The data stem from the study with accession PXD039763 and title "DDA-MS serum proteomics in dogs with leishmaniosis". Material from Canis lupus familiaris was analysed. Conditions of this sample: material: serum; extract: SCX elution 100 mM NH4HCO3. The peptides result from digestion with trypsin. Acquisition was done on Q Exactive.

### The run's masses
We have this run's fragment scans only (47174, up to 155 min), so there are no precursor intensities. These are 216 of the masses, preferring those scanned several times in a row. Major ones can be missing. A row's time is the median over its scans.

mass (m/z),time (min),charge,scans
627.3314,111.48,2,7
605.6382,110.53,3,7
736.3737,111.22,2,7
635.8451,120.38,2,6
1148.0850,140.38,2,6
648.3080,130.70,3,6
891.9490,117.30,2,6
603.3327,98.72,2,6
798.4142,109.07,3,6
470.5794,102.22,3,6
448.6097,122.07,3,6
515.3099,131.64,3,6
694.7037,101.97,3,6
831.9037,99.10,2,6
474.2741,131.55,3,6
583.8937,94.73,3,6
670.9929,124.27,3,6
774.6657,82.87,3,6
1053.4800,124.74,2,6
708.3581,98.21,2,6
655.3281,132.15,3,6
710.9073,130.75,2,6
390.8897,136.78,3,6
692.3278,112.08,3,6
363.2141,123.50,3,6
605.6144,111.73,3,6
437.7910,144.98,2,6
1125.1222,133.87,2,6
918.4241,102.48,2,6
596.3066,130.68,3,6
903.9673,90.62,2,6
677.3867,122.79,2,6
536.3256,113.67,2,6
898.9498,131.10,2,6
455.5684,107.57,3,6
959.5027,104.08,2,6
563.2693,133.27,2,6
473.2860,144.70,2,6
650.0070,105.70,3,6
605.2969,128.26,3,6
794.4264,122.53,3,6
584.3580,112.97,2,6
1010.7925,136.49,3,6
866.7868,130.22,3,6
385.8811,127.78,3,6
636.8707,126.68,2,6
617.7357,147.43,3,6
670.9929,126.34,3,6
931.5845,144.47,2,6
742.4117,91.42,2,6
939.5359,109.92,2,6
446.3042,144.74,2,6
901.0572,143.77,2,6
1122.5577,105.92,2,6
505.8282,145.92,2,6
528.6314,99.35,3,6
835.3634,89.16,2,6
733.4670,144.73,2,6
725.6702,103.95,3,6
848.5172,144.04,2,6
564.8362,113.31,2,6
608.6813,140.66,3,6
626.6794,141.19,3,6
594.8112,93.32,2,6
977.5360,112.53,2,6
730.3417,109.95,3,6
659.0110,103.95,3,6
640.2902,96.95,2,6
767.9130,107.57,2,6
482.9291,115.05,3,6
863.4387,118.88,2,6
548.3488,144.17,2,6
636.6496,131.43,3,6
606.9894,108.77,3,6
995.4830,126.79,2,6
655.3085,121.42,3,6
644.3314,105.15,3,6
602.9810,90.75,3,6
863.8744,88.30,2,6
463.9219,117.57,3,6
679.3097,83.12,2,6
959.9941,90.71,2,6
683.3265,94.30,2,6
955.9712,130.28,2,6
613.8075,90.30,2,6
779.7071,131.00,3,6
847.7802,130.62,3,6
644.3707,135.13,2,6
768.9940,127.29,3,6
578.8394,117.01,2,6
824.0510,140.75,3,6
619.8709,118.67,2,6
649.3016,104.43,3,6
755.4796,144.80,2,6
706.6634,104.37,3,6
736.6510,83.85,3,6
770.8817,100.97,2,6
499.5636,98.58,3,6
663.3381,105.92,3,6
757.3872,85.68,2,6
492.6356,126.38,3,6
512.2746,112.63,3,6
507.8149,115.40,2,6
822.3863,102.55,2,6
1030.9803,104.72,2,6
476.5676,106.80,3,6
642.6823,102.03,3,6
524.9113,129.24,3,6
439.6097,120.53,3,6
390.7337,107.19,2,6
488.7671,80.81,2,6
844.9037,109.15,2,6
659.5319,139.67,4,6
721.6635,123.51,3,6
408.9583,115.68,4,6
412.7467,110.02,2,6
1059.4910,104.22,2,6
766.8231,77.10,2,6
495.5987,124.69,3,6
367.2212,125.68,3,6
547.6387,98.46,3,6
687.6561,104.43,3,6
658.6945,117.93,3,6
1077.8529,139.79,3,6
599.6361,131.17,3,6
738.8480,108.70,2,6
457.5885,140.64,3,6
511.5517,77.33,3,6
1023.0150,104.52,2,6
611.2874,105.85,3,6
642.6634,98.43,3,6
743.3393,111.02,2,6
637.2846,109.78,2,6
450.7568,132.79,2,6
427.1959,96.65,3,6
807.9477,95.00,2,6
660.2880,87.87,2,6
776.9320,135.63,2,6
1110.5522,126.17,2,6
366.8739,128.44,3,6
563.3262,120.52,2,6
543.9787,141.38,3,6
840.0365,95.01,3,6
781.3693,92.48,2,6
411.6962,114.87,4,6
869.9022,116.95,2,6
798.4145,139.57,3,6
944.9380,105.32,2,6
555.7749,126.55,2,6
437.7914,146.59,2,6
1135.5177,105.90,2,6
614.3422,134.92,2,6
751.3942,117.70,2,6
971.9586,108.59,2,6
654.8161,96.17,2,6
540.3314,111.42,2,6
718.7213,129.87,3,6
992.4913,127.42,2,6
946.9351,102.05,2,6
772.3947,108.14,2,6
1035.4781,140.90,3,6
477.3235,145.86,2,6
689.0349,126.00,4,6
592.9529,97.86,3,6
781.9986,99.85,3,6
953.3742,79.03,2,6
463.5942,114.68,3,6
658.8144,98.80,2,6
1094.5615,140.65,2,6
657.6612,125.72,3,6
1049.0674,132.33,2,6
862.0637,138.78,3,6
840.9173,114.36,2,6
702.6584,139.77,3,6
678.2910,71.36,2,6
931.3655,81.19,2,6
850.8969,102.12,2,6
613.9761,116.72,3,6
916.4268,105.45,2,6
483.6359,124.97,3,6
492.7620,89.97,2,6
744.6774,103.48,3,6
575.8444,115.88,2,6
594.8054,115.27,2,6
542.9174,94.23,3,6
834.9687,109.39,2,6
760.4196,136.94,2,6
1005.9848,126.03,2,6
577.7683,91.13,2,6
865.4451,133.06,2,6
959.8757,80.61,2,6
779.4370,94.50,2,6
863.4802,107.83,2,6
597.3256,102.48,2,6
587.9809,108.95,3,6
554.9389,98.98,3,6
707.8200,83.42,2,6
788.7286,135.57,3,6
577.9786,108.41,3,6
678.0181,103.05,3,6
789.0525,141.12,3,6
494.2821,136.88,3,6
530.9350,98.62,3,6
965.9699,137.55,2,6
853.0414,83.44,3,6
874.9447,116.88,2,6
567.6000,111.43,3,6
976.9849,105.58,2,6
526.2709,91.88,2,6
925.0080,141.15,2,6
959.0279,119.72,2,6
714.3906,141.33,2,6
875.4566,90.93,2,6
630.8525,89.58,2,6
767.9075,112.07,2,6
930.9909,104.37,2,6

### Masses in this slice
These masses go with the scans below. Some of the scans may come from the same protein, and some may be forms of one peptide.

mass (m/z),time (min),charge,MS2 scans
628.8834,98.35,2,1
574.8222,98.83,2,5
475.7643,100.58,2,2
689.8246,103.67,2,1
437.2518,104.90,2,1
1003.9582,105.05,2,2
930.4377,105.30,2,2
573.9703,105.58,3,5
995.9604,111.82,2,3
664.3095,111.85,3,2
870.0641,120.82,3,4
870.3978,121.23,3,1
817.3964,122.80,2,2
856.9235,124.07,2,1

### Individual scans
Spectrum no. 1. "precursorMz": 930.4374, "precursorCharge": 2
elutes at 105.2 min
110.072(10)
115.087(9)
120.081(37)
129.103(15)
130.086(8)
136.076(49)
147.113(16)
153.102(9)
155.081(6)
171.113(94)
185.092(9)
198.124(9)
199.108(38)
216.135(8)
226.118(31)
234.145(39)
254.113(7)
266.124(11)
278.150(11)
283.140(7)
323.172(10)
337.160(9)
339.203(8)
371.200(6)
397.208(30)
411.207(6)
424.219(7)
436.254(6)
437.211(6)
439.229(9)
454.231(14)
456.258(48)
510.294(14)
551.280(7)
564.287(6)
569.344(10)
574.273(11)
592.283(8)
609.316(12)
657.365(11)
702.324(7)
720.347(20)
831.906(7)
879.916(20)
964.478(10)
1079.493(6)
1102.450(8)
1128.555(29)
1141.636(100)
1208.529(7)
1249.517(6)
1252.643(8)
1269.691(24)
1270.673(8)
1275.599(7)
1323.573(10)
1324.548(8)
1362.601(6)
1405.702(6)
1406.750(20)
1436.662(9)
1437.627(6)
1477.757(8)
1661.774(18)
Peak identities: y(1) (147.113) | y(2) (234.145) | y(3) (397.208) | y(4) (510.294) | y(5) (657.365) | y(8) (964.478) | y(11) (1323.573) | y(12) (1436.662) | y(14) (1661.774) | y(15)^2+ (879.916) | b(2) (199.108) | b(4) (424.219) | y(1)-H2O (129.103) | y(1)-NH3 (130.086) | y(2)-H2O (216.135) | b(3)-H2O (278.150) | a(2) (171.113) | int PQ-CO (198.124) | int PQ (226.118) | int PPQ (323.172) | int PQL (339.203) | int PPQL (436.254) | int PQLD (454.231) | int PPQLD (551.280) | imm. F (120.081) | imm. Y (136.076)
Suggested sequence: TPPQLDEDGSYFLYSK - 99%

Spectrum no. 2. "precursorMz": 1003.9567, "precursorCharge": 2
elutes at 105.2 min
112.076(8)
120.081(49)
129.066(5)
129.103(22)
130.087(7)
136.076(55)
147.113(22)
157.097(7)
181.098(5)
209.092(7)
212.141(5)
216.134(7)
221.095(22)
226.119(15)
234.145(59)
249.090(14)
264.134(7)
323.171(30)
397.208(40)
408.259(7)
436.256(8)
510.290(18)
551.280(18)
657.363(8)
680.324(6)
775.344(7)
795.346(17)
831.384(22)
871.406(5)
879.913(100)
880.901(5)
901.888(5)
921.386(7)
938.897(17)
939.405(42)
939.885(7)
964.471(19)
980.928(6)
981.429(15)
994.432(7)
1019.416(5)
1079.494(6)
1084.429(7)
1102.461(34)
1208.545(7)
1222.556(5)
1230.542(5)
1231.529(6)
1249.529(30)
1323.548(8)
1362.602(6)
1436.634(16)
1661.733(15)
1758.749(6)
Relative to scan 1, the neutral mass is about 147.04 Da heavier. The peaks in common include scan 1's y(2), y(3), y(4), y(5), y(8), y(11), y(12) and y(15)^2+.
Peak identities: y(1) (147.113) | y(2) (234.145) | y(3) (397.208) | y(4) (510.290) | y(5) (657.363) | y(8) (964.471) | y(9) (1079.494) | y(10) (1208.545) | y(11) (1323.548) | y(12) (1436.634) | y(14)^2+ (831.384) | y(15)^2+ (879.913) | b(2) (249.090) | y(1)-H2O (129.103) | y(1)-NH3 (130.087) | y(2)-H2O (216.134) | y(15)-NH3^2+ (871.406) | a(2) (221.095) | int PQ (226.119) | int PPQ (323.171) | int PPQL (436.256) | int PPQLD (551.280) | int PPQLDE (680.324) | imm. F (120.081) | imm. Y (136.076)
Suggested sequence: M[+15.9949]TPPQLDEDGSYFLYSK - 99%

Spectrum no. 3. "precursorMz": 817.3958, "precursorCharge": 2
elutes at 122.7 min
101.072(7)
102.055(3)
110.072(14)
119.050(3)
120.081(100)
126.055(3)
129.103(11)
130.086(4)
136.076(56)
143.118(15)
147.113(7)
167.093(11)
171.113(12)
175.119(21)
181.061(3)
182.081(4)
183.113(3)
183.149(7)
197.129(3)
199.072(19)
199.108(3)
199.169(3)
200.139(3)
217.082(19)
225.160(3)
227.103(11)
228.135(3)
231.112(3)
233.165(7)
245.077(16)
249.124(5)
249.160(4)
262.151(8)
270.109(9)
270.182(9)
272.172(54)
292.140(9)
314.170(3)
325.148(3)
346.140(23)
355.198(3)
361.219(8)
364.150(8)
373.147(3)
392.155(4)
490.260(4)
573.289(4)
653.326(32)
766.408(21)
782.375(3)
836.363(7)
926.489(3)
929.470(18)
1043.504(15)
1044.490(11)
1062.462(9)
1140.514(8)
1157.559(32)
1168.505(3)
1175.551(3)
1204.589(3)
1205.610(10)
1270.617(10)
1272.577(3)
Peak identities: y(1) (175.119) | y(2) (262.151) | y(3) (361.219) | y(4) (490.260) | y(5) (653.326) | y(6) (766.408) | y(7) (929.470) | y(9) (1157.559) | b(2) (217.082) | b(3) (364.150) | b(2)-H2O (199.072) | b(3)-H2O (346.140) | a(1) (102.055) | int LN-CO (200.139) | int LN (228.135) | int NNY (392.155) | imm. F (120.081) | imm. Y (136.076)
Suggested sequence: ESFLNNYIYEVSR - 99%

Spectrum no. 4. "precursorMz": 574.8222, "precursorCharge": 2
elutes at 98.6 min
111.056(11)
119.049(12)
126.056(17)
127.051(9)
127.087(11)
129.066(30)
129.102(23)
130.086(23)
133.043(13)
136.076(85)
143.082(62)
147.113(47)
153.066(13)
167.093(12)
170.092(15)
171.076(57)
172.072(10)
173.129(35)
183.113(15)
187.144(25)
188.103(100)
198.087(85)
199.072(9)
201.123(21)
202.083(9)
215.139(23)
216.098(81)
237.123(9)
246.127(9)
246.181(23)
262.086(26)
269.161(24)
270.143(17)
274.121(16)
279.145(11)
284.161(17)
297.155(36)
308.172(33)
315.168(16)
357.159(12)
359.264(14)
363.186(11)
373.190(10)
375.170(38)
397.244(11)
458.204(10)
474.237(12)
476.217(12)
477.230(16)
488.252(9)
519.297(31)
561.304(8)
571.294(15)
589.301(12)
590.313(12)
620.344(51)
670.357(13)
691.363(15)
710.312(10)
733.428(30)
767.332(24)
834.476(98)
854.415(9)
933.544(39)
Peak identities: y(1) (147.113) | y(2) (246.181) | y(3) (359.264) | y(4) (519.297) | y(5) (620.344) | y(6) (733.428) | y(7) (834.476) | y(8) (933.544) | b(2) (216.098) | b(3) (315.168) | y(1)-H2O (129.102) | y(1)-NH3 (130.086) | b(2)-H2O (198.087) | b(2)-NH3 (199.072) | b(3)-H2O (297.155) | a(2) (188.103) | int TV-CO (173.129) | int TV-H2O (183.113) | int TL-CO (187.144) | int TV (201.123) | int TL (215.139) | int C[+57.0215]L-CO (246.127) | int TC[+57.0215] (262.086) | int C[+57.0215]L (274.121) | int LTC[+57.0215]-H2O (357.159) | int C[+57.0215]LV (373.190) | int LTC[+57.0215] (375.170) | int TC[+57.0215]LV (474.237) | int TLTC[+57.0215] (476.217) | int LTC[+57.0215]L (488.252) | imm. C(cam) (133.043)
Suggested sequence: NTVTLTC[+57.0215]LVK - 99%

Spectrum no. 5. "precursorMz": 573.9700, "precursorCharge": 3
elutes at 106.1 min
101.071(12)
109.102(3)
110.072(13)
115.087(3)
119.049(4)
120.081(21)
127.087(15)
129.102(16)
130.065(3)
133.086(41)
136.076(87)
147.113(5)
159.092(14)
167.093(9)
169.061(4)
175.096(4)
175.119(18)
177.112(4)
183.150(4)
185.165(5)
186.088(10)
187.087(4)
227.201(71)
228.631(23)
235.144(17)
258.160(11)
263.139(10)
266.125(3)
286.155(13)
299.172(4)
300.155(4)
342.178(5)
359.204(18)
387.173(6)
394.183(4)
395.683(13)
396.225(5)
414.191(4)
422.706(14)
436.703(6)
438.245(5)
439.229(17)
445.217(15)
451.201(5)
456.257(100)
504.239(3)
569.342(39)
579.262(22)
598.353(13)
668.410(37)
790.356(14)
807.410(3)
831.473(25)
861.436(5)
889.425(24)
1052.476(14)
Peak identities: y(1) (175.119) | y(3) (359.204) | y(4) (456.257) | y(4)^2+ (228.631) | y(5) (569.342) | y(6) (668.410) | y(7) (831.473) | b(2) (186.088) | b(4) (451.201) | b(5) (579.262) | b(7) (790.356) | b(7)^2+ (395.683) | b(8) (889.425) | b(8)^2+ (445.217) | y(3)-NH3 (342.178) | y(4)-H2O (438.245) | y(4)-NH3 (439.229) | b(2)-NH3 (169.061) | b(7)-NH3^2+ (387.173) | b(8)-NH3^2+ (436.703) | a(8) (861.436) | int VY-CO (235.144) | int VY (263.139) | int AH[+57.0215] (266.125) | int QAH[+57.0215] (394.183) | imm. Q (101.071) | imm. H (110.072) | imm. Y (136.076)
Suggested sequence: GQAH[+57.0215]QPNVYVLPPSR - 70%; other - 30%

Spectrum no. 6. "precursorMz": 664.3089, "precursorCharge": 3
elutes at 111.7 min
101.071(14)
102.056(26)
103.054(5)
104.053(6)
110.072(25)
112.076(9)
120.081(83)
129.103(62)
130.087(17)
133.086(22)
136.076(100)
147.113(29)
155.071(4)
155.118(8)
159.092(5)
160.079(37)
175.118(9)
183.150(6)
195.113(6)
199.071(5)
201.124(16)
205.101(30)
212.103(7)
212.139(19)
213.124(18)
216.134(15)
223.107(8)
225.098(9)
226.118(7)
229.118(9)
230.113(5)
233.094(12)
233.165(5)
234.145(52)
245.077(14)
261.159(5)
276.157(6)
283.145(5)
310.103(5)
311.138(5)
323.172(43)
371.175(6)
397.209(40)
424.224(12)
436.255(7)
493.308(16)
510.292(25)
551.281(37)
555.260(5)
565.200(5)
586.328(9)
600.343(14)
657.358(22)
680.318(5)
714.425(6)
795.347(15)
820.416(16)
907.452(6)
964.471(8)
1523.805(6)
Compared with scan 2, the neutral mass is about 15.99 Da lighter. The peaks in common include scan 2's y(1), y(2), y(3), y(4), y(5) and y(8). Shifted by that mass: scan 2's b(2) to 233.094.
Peak identities: y(1) (147.113) | y(2) (234.145) | y(3) (397.209) | y(4) (510.292) | y(5) (657.358) | y(6) (820.416) | y(7) (907.452) | y(8) (964.471) | b(2) (233.094) | b(5) (555.260) | y(1)-H2O (129.103) | y(1)-NH3 (130.087) | y(2)-H2O (216.134) | a(2) (205.101) | int PP (195.113) | int LD-CO (201.124) | int PQ (226.118) | int LD (229.118) | int FL-CO (233.165) | int DE (245.077) | int FL (261.159) | int YF-CO (283.145) | int YF (311.138) | int PPQ (323.172) | int YFL (424.224) | int PPQL (436.255) | int PPQLD (551.281) | imm. Q (101.071) | imm. E (102.056) | imm. M (104.053) | imm. F (120.081) | imm. Y (136.076)
Suggested sequence: MTPPQLDEDGSYFLYSK - 99%

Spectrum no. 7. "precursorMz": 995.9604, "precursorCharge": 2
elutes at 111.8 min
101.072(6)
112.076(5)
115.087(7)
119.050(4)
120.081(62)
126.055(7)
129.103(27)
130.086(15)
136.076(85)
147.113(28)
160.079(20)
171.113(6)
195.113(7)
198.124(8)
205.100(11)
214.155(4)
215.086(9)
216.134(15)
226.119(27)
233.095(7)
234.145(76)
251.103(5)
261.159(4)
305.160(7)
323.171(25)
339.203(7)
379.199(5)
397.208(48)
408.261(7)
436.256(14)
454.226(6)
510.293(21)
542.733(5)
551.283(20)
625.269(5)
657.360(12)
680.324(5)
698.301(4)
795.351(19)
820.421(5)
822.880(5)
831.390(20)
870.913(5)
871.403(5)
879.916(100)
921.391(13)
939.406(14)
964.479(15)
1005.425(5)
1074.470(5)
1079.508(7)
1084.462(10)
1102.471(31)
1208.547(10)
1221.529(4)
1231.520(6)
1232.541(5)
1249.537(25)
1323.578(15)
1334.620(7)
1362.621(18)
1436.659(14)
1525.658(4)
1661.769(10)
Same neutral mass as scan 6, in a different charge state and at about the same time. Shared peaks include that scan's b(2), y(1), y(2), y(3), y(4), y(5), y(6) and y(8).
Peak identities: y(1) (147.113) | y(2) (234.145) | y(3) (397.208) | y(4) (510.293) | y(5) (657.360) | y(6) (820.421) | y(8) (964.479) | y(9) (1079.508) | y(10) (1208.547) | y(11) (1323.578) | y(12) (1436.659) | y(14) (1661.769) | y(14)^2+ (831.390) | y(15)^2+ (879.916) | b(2) (233.095) | b(10) (1084.462) | y(1)-H2O (129.103) | y(1)-NH3 (130.086) | y(2)-H2O (216.134) | y(3)-H2O (379.199) | y(14)-NH3^2+ (822.880) | y(15)-H2O^2+ (870.913) | y(15)-NH3^2+ (871.403) | b(2)-H2O (215.086) | a(2) (205.100) | int PP (195.113) | int PQ-CO (198.124) | int PQ (226.119) | int SY (251.103) | int FL (261.159) | int PPQ (323.171) | int PQL (339.203) | int PPQL (436.256) | int PPQLD (551.283) | int PPQLDE (680.324) | int PQLDED (698.301) | imm. Q (101.072) | imm. F (120.081) | imm. Y (136.076)
Suggested sequence: MTPPQLDEDGSYFLYSK - 99%

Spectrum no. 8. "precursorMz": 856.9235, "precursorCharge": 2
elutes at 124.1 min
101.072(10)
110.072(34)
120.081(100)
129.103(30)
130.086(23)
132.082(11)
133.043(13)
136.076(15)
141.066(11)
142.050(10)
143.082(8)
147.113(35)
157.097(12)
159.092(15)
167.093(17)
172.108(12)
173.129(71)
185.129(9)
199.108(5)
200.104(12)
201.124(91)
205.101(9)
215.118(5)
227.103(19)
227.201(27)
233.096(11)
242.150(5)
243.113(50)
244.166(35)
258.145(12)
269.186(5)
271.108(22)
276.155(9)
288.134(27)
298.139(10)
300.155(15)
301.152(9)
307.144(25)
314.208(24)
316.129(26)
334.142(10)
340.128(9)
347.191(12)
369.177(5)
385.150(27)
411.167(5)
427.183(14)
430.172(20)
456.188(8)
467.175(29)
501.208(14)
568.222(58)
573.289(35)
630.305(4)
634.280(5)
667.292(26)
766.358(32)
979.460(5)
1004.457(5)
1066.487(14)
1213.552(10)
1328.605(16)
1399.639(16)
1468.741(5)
Peak identities: y(1) (147.113) | y(2) (307.144) | y(3) (467.175) | y(4) (568.222) | y(5) (667.292) | y(6) (766.358) | y(11) (1328.605) | y(12) (1399.639) | b(2) (201.124) | b(3) (314.208) | y(1)-H2O (129.103) | y(1)-NH3 (130.086) | a(2) (173.129) | int LA (185.129) | int LAD (300.155) | int SNV (301.152) | int ADF (334.142) | imm. F (120.081) | imm. C(cam) (133.043)
Suggested sequence: SLLADFSNVVVTC[+57.0215]C[+57.0215]K - 99%

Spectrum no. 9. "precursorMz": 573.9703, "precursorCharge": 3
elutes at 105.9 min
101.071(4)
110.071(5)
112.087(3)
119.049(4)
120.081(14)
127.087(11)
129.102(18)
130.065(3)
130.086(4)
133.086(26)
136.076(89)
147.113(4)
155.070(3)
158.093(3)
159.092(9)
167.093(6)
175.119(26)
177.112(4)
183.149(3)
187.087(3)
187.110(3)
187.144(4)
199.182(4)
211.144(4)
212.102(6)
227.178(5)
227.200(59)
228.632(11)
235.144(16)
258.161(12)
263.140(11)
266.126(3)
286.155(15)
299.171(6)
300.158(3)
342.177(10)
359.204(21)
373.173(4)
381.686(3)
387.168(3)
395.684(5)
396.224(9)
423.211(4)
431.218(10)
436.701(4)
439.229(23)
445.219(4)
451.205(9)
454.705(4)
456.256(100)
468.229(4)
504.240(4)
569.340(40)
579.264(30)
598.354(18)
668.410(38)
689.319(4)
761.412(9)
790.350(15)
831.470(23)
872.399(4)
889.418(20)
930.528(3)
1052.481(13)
Peak identities: y(1) (175.119) | y(3) (359.204) | y(4) (456.256) | y(4)^2+ (228.632) | y(5) (569.340) | y(6) (668.410) | y(7) (831.470) | b(4) (451.205) | b(5) (579.264) | b(7) (790.350) | b(7)^2+ (395.684) | b(8) (889.418) | b(8)^2+ (445.219) | b(9) (1052.481) | y(3)-NH3 (342.177) | y(4)-NH3 (439.229) | b(7)-NH3^2+ (387.168) | b(8)-NH3 (872.399) | b(8)-NH3^2+ (436.701) | a(2) (158.093) | a(4) (423.211) | int LP-CO (183.149) | int LP (211.144) | int PN (212.102) | int VY-CO (235.144) | int VY (263.140) | int AH[+57.0215] (266.126) | imm. Q (101.071) | imm. H (110.071) | imm. R-NH3 (112.087) | imm. Y (136.076)
Suggested sequence: GQAH[+57.0215]QPNVYVLPPSR - 35%; [+57.0215]-GQAHQPNVYVLPPSR - 35%; other - 30%

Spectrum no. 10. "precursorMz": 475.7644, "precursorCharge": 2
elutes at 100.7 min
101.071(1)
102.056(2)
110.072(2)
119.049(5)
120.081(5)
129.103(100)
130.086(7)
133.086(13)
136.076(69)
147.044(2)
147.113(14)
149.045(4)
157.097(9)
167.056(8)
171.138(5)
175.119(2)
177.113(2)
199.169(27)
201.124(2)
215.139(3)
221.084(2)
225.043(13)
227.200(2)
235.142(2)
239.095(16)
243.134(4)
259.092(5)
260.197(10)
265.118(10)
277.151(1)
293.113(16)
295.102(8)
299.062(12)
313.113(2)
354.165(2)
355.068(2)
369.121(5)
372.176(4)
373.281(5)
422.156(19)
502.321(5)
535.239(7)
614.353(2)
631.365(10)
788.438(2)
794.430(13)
Peak identities: y(1) (147.113) | y(2) (260.197) | y(3) (373.281) | y(4) (502.321) | y(5) (631.365) | y(6) (794.430) | b(2) (157.097) | y(1)-NH3 (130.086) | a(2) (129.103) | int EL-CO (215.139) | int EL (243.134) | int EE (259.092) | int YE-CO (265.118) | int YE (293.113) | int EEL-H2O (354.165) | int EEL (372.176) | int YEE (422.156) | int YEEL (535.239) | imm. E (102.056) | imm. Y (136.076)
Suggested sequence: GVYEELLK - 99%

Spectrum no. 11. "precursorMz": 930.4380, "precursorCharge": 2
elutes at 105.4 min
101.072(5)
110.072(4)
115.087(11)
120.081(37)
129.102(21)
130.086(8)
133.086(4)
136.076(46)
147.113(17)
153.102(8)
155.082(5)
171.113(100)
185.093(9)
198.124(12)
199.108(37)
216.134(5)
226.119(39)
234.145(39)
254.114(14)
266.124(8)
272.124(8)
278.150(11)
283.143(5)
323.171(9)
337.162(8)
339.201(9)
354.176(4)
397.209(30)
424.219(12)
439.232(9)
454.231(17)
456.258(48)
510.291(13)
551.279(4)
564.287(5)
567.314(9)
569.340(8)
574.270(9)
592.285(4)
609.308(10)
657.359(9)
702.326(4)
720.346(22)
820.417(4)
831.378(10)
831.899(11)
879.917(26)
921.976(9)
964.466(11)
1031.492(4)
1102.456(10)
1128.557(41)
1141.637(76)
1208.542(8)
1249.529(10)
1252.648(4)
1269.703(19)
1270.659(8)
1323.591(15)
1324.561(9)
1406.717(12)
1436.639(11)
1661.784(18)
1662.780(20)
Same precursor as scan 1 and at about the same time. Recurring here: that scan's y(3), y(4), y(5), y(8), y(11), y(12), y(14) and y(15)^2+.
Peak identities: y(1) (147.113) | y(2) (234.145) | y(3) (397.209) | y(4) (510.291) | y(5) (657.359) | y(6) (820.417) | y(8) (964.466) | y(10) (1208.542) | y(11) (1323.591) | y(12) (1436.639) | y(14) (1661.784) | y(14)^2+ (831.378) | y(15)^2+ (879.917) | b(2) (199.108) | b(4) (424.219) | y(1)-H2O (129.102) | y(1)-NH3 (130.086) | y(2)-H2O (216.134) | b(3)-H2O (278.150) | a(2) (171.113) | int PQ-CO (198.124) | int PQ (226.119) | int PPQ (323.171) | int PQL (339.201) | int PQLD (454.231) | int PPQLD (551.279) | imm. Q (101.072) | imm. F (120.081) | imm. Y (136.076) | y(14) iso1 (1662.780)
Suggested sequence: TPPQLDEDGSYFLYSK - 99%

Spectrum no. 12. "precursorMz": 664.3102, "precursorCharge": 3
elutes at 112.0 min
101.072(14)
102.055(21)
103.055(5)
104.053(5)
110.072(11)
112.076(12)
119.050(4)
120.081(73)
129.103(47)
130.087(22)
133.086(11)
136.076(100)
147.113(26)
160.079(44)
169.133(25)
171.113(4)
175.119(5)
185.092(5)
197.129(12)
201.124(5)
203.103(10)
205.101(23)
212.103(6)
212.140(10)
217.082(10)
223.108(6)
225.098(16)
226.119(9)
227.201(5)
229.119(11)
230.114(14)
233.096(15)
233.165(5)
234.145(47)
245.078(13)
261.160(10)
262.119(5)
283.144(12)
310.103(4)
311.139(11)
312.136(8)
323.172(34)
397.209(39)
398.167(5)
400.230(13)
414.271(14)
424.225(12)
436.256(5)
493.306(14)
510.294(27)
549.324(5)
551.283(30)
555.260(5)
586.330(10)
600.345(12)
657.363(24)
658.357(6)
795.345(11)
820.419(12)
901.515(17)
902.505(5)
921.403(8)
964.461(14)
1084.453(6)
The same neutral mass as scan 7, at another charge and at about the same time. Recurring here: scan 7's b(2), b(10), y(1), y(2), y(3), y(4), y(5) and y(6).
Peak identities: y(1) (147.113) | y(2) (234.145) | y(3) (397.209) | y(4) (510.294) | y(5) (657.363) | y(6) (820.419) | b(2) (233.096) | b(5) (555.260) | b(10) (1084.453) | y(1)-H2O (129.103) | y(1)-NH3 (130.087) | b(3)-H2O (312.136) | a(2) (205.101) | int LD-CO (201.124) | int DE-CO (217.082) | int PQ (226.119) | int LD (229.119) | int FL-CO (233.165) | int DE (245.078) | int FL (261.160) | int YF-CO (283.144) | int YF (311.139) | int PPQ (323.172) | int YFL (424.225) | int PPQL (436.256) | int PPQLD (551.283) | imm. Q (101.072) | imm. E (102.055) | imm. M (104.053) | imm. F (120.081) | imm. Y (136.076)
Suggested sequence: MTPPQLDEDGSYFLYSK - 99%

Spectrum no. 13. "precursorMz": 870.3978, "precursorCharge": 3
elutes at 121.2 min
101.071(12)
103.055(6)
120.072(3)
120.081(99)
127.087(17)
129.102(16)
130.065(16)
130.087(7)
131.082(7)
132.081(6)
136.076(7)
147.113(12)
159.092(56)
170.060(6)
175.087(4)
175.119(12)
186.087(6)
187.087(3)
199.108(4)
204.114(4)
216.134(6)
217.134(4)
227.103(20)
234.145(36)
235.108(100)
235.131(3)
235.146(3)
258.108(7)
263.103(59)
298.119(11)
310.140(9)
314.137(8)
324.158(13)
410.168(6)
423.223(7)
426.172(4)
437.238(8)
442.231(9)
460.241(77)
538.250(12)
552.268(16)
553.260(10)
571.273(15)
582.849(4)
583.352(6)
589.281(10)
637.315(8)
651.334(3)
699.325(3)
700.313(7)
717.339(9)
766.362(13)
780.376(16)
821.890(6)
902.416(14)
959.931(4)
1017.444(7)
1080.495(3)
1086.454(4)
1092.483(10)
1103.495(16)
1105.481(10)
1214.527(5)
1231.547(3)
Peak identities: y(1) (147.113) | y(2) (234.145) | y(4) (460.241) | y(5) (589.281) | y(6) (717.339) | y(8) (902.416) | y(10) (1103.495) | y(11) (1231.547) | b(2) (263.103) | b(3) (410.168) | y(1)-H2O (129.102) | y(1)-NH3 (130.087) | y(2)-H2O (216.134) | y(4)-H2O (442.231) | y(5)-H2O (571.273) | y(6)-H2O (699.325) | y(6)-NH3 (700.313) | y(10)-NH3 (1086.454) | y(11)-NH3 (1214.527) | a(2) (235.108) | int GQ (186.087) | int PE-CO (199.108) | int PE (227.103) | int QE (258.108) | int PPEI (437.238) | int PPEID (552.268) | int PPEIDV (651.334) | imm. Q (101.071) | imm. F (120.081) | imm. W (159.092) | y(2) iso1 (235.146)
Suggested sequence: DFFPPEIDVEWQSNGQQEPESK as its M+3 isotope - 90%

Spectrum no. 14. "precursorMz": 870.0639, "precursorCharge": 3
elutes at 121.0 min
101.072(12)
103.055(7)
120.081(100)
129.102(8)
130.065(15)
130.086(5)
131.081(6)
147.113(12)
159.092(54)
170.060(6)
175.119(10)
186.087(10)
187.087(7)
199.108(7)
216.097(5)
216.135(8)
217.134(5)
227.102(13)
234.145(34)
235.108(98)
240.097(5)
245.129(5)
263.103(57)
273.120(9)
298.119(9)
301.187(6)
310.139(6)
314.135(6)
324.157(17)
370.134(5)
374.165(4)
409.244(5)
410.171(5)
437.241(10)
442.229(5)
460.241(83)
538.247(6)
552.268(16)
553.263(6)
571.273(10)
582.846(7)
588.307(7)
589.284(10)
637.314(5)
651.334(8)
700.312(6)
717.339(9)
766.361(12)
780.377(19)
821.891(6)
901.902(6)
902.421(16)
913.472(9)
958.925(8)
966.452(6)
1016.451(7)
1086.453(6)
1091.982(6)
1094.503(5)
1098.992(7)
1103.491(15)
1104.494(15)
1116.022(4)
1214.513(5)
Peak identities: y(1) (147.113) | y(2) (234.145) | y(4) (460.241) | y(5) (589.284) | y(6) (717.339) | y(8) (902.421) | y(9) (1016.451) | y(10) (1103.491) | y(19)^2+ (1098.992) | b(2) (263.103) | b(3) (410.171) | y(1)-H2O (129.102) | y(1)-NH3 (130.086) | y(2)-H2O (216.135) | y(4)-H2O (442.229) | y(5)-H2O (571.273) | y(6)-NH3 (700.312) | y(11)-NH3 (1214.513) | a(2) (235.108) | int GQ (186.087) | int PE-CO (199.108) | int QS (216.097) | int FP-CO (217.134) | int PE (227.102) | int FP (245.129) | int PES (314.135) | int PPE (324.157) | int PPEI (437.241) | int PPEID (552.268) | int PPEIDV (651.334) | imm. Q (101.072) | imm. F (120.081) | imm. W (159.092) | y(10) iso1 (1104.494)
Suggested sequence: DFFPPEIDVEWQSNGQQEPESK as its M+2 isotope - 90%

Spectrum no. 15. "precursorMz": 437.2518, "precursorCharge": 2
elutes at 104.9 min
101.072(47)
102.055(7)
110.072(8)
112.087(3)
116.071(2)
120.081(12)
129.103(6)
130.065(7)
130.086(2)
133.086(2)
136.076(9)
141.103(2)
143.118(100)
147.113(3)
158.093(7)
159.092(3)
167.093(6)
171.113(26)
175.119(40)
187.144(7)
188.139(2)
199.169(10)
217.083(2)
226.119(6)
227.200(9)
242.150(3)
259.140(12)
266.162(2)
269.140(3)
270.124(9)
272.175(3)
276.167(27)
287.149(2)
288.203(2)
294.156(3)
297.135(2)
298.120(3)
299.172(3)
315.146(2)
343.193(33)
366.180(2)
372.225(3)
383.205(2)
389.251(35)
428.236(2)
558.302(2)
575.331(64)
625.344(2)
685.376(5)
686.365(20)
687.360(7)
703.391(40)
Peak identities: y(1) (175.119) | y(2) (276.167) | y(3) (389.251) | y(4) (575.331) | y(5) (703.391) | b(2) (171.113) | b(3) (299.172) | y(1)-NH3 (158.093) | y(2)-NH3 (259.140) | y(3)-NH3 (372.225) | y(4)-NH3 (558.302) | y(5)-H2O (685.376) | y(5)-NH3 (686.365) | y(5)-H2O^2+ (343.193) | a(2) (143.118) | int LQ (242.150) | int QW-CO (287.149) | int QW (315.146) | imm. Q (101.072) | imm. R-NH3 (112.087) | imm. W (159.092)
Suggested sequence: GLQWLTR - 98%

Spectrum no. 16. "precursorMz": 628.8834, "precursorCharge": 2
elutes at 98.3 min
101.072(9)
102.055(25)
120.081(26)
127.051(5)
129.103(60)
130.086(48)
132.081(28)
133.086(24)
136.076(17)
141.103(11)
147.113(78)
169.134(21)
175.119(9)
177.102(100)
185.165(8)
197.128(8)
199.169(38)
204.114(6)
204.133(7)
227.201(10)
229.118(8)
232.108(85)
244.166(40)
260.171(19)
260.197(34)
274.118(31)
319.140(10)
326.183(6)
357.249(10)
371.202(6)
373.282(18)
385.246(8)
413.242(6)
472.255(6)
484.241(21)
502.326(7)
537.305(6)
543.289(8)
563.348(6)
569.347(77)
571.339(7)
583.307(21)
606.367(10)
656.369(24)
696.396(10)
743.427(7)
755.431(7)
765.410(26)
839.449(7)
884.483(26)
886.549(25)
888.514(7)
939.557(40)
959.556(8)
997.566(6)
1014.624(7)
Peak identities: y(1) (147.113) | y(2) (260.197) | y(3) (373.282) | y(8) (886.549) | b(3) (371.202) | b(4) (472.255) | b(8) (884.483) | b(9) (997.566) | y(1)-H2O (129.103) | y(1)-NH3 (130.086) | int VDVV (413.242)
Suggested sequence: VDRTVDVVLLK - 75%; other - 25%

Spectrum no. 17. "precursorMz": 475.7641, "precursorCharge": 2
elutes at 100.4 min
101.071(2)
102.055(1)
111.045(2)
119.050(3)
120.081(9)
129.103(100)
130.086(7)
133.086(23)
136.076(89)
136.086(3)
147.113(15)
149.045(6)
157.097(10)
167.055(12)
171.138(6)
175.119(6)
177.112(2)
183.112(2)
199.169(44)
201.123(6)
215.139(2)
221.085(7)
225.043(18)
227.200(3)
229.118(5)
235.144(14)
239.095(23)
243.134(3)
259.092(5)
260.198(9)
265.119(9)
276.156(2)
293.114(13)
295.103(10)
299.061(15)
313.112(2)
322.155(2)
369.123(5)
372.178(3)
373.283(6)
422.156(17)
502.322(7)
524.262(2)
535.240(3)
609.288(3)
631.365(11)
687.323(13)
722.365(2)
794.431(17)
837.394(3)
Same precursor as scan 10 and at about the same time. The peaks in common include scan 10's b(2), y(1), y(2), y(3), y(4), y(5) and y(6).
Peak identities: y(1) (147.113) | y(2) (260.198) | y(3) (373.283) | y(4) (502.322) | y(5) (631.365) | y(6) (794.431) | b(2) (157.097) | y(1)-NH3 (130.086) | a(2) (129.103) | int EL-CO (215.139) | int EL (243.134) | int EE (259.092) | int YE-CO (265.119) | int YE (293.114) | int EEL (372.178) | int YEE (422.156) | int YEEL (535.240) | imm. E (102.055) | imm. Y (136.076)
Suggested sequence: GVYEELLK - 99%

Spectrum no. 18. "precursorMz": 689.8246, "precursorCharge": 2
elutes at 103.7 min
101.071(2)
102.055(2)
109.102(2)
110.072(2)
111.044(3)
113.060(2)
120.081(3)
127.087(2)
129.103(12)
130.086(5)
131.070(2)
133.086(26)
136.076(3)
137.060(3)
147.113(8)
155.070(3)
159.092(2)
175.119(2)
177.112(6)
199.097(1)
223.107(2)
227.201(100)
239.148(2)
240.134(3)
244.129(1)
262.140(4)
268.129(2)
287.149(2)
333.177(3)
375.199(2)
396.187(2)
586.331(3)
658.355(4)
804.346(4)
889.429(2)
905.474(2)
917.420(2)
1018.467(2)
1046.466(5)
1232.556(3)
Peak identities: y(1) (147.113) | y(2) (262.140) | y(3) (333.177) | b(6) (804.346) | b(7) (917.420) | b(8) (1046.466) | y(1)-H2O (129.103) | y(1)-NH3 (130.086) | y(2)-H2O (244.129) | imm. E (102.055) | imm. F (120.081)
Suggested sequence: [+57.0215]-RPC[+57.0215]FEGLEADK - 45%; RPC[+57.0215]FE[+57.0215]GLEADK - 25%; other - 30%

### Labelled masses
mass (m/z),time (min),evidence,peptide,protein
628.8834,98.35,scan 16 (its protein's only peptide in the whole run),VDRTVDVVLLK (uncertain),"A-kinase anchoring protein 13 (A0A8C0Z6N7), if the peptide is right (rests on one peptide)"
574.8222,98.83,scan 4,NTVTLTC[+57.0215]LVK,Ig-like domain-containing protein (A0A8I3P2N6)
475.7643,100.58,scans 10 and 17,GVYEELLK,AFM
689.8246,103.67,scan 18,[+57.0215]-RPC[+57.0215]FEGLEADK (only a guess),"AFM, if the peptide is right"
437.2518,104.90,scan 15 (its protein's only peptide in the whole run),GLQWLTR,Ig-like domain-containing protein (A0A8C0P5B6) (rests on one peptide)
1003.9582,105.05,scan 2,M[+15.9949]TPPQLDEDGSYFLYSK,Ig-like domain-containing protein (A0A8I3P2N6)
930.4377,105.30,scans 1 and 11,TPPQLDEDGSYFLYSK,Ig-like domain-containing protein (A0A8I3P2N6)
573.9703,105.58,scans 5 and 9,GQAH[+57.0215]QPNVYVLPPSR (uncertain),"Ig-like domain-containing protein (A0A8I3P2N6), if the peptide is right"
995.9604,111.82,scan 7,MTPPQLDEDGSYFLYSK,Ig-like domain-containing protein (A0A8I3P2N6)
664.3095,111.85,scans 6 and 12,MTPPQLDEDGSYFLYSK,Ig-like domain-containing protein (A0A8I3P2N6)
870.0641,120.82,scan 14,DFFPPEIDVEWQSNGQQEPESK as its M+2 isotope,Ig-like domain-containing protein (A0A8I3P2N6)
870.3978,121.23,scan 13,DFFPPEIDVEWQSNGQQEPESK as its M+3 isotope,Ig-like domain-containing protein (A0A8I3P2N6)
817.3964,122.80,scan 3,ESFLNNYIYEVSR,AFM
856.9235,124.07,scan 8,SLLADFSNVVVTC[+57.0215]C[+57.0215]K,AFM

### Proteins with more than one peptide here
- Scans 1, 2, 4, 6, 7, 11, 12, 13 and 14: 4 peptides of Ig-like domain-containing protein (A0A8I3P2N6). These scans cover residues 384-415 and 418-434 of its 472 residues. Scans 5 and 9 may belong here too.
- Scans 3, 8, 10 and 17: 3 peptides of Afamin (AFM, A0A8I3NCZ8). These scans cover residues 156-168, 375-382 and 568-582 of its 604 residues. Scan 18 may belong here too.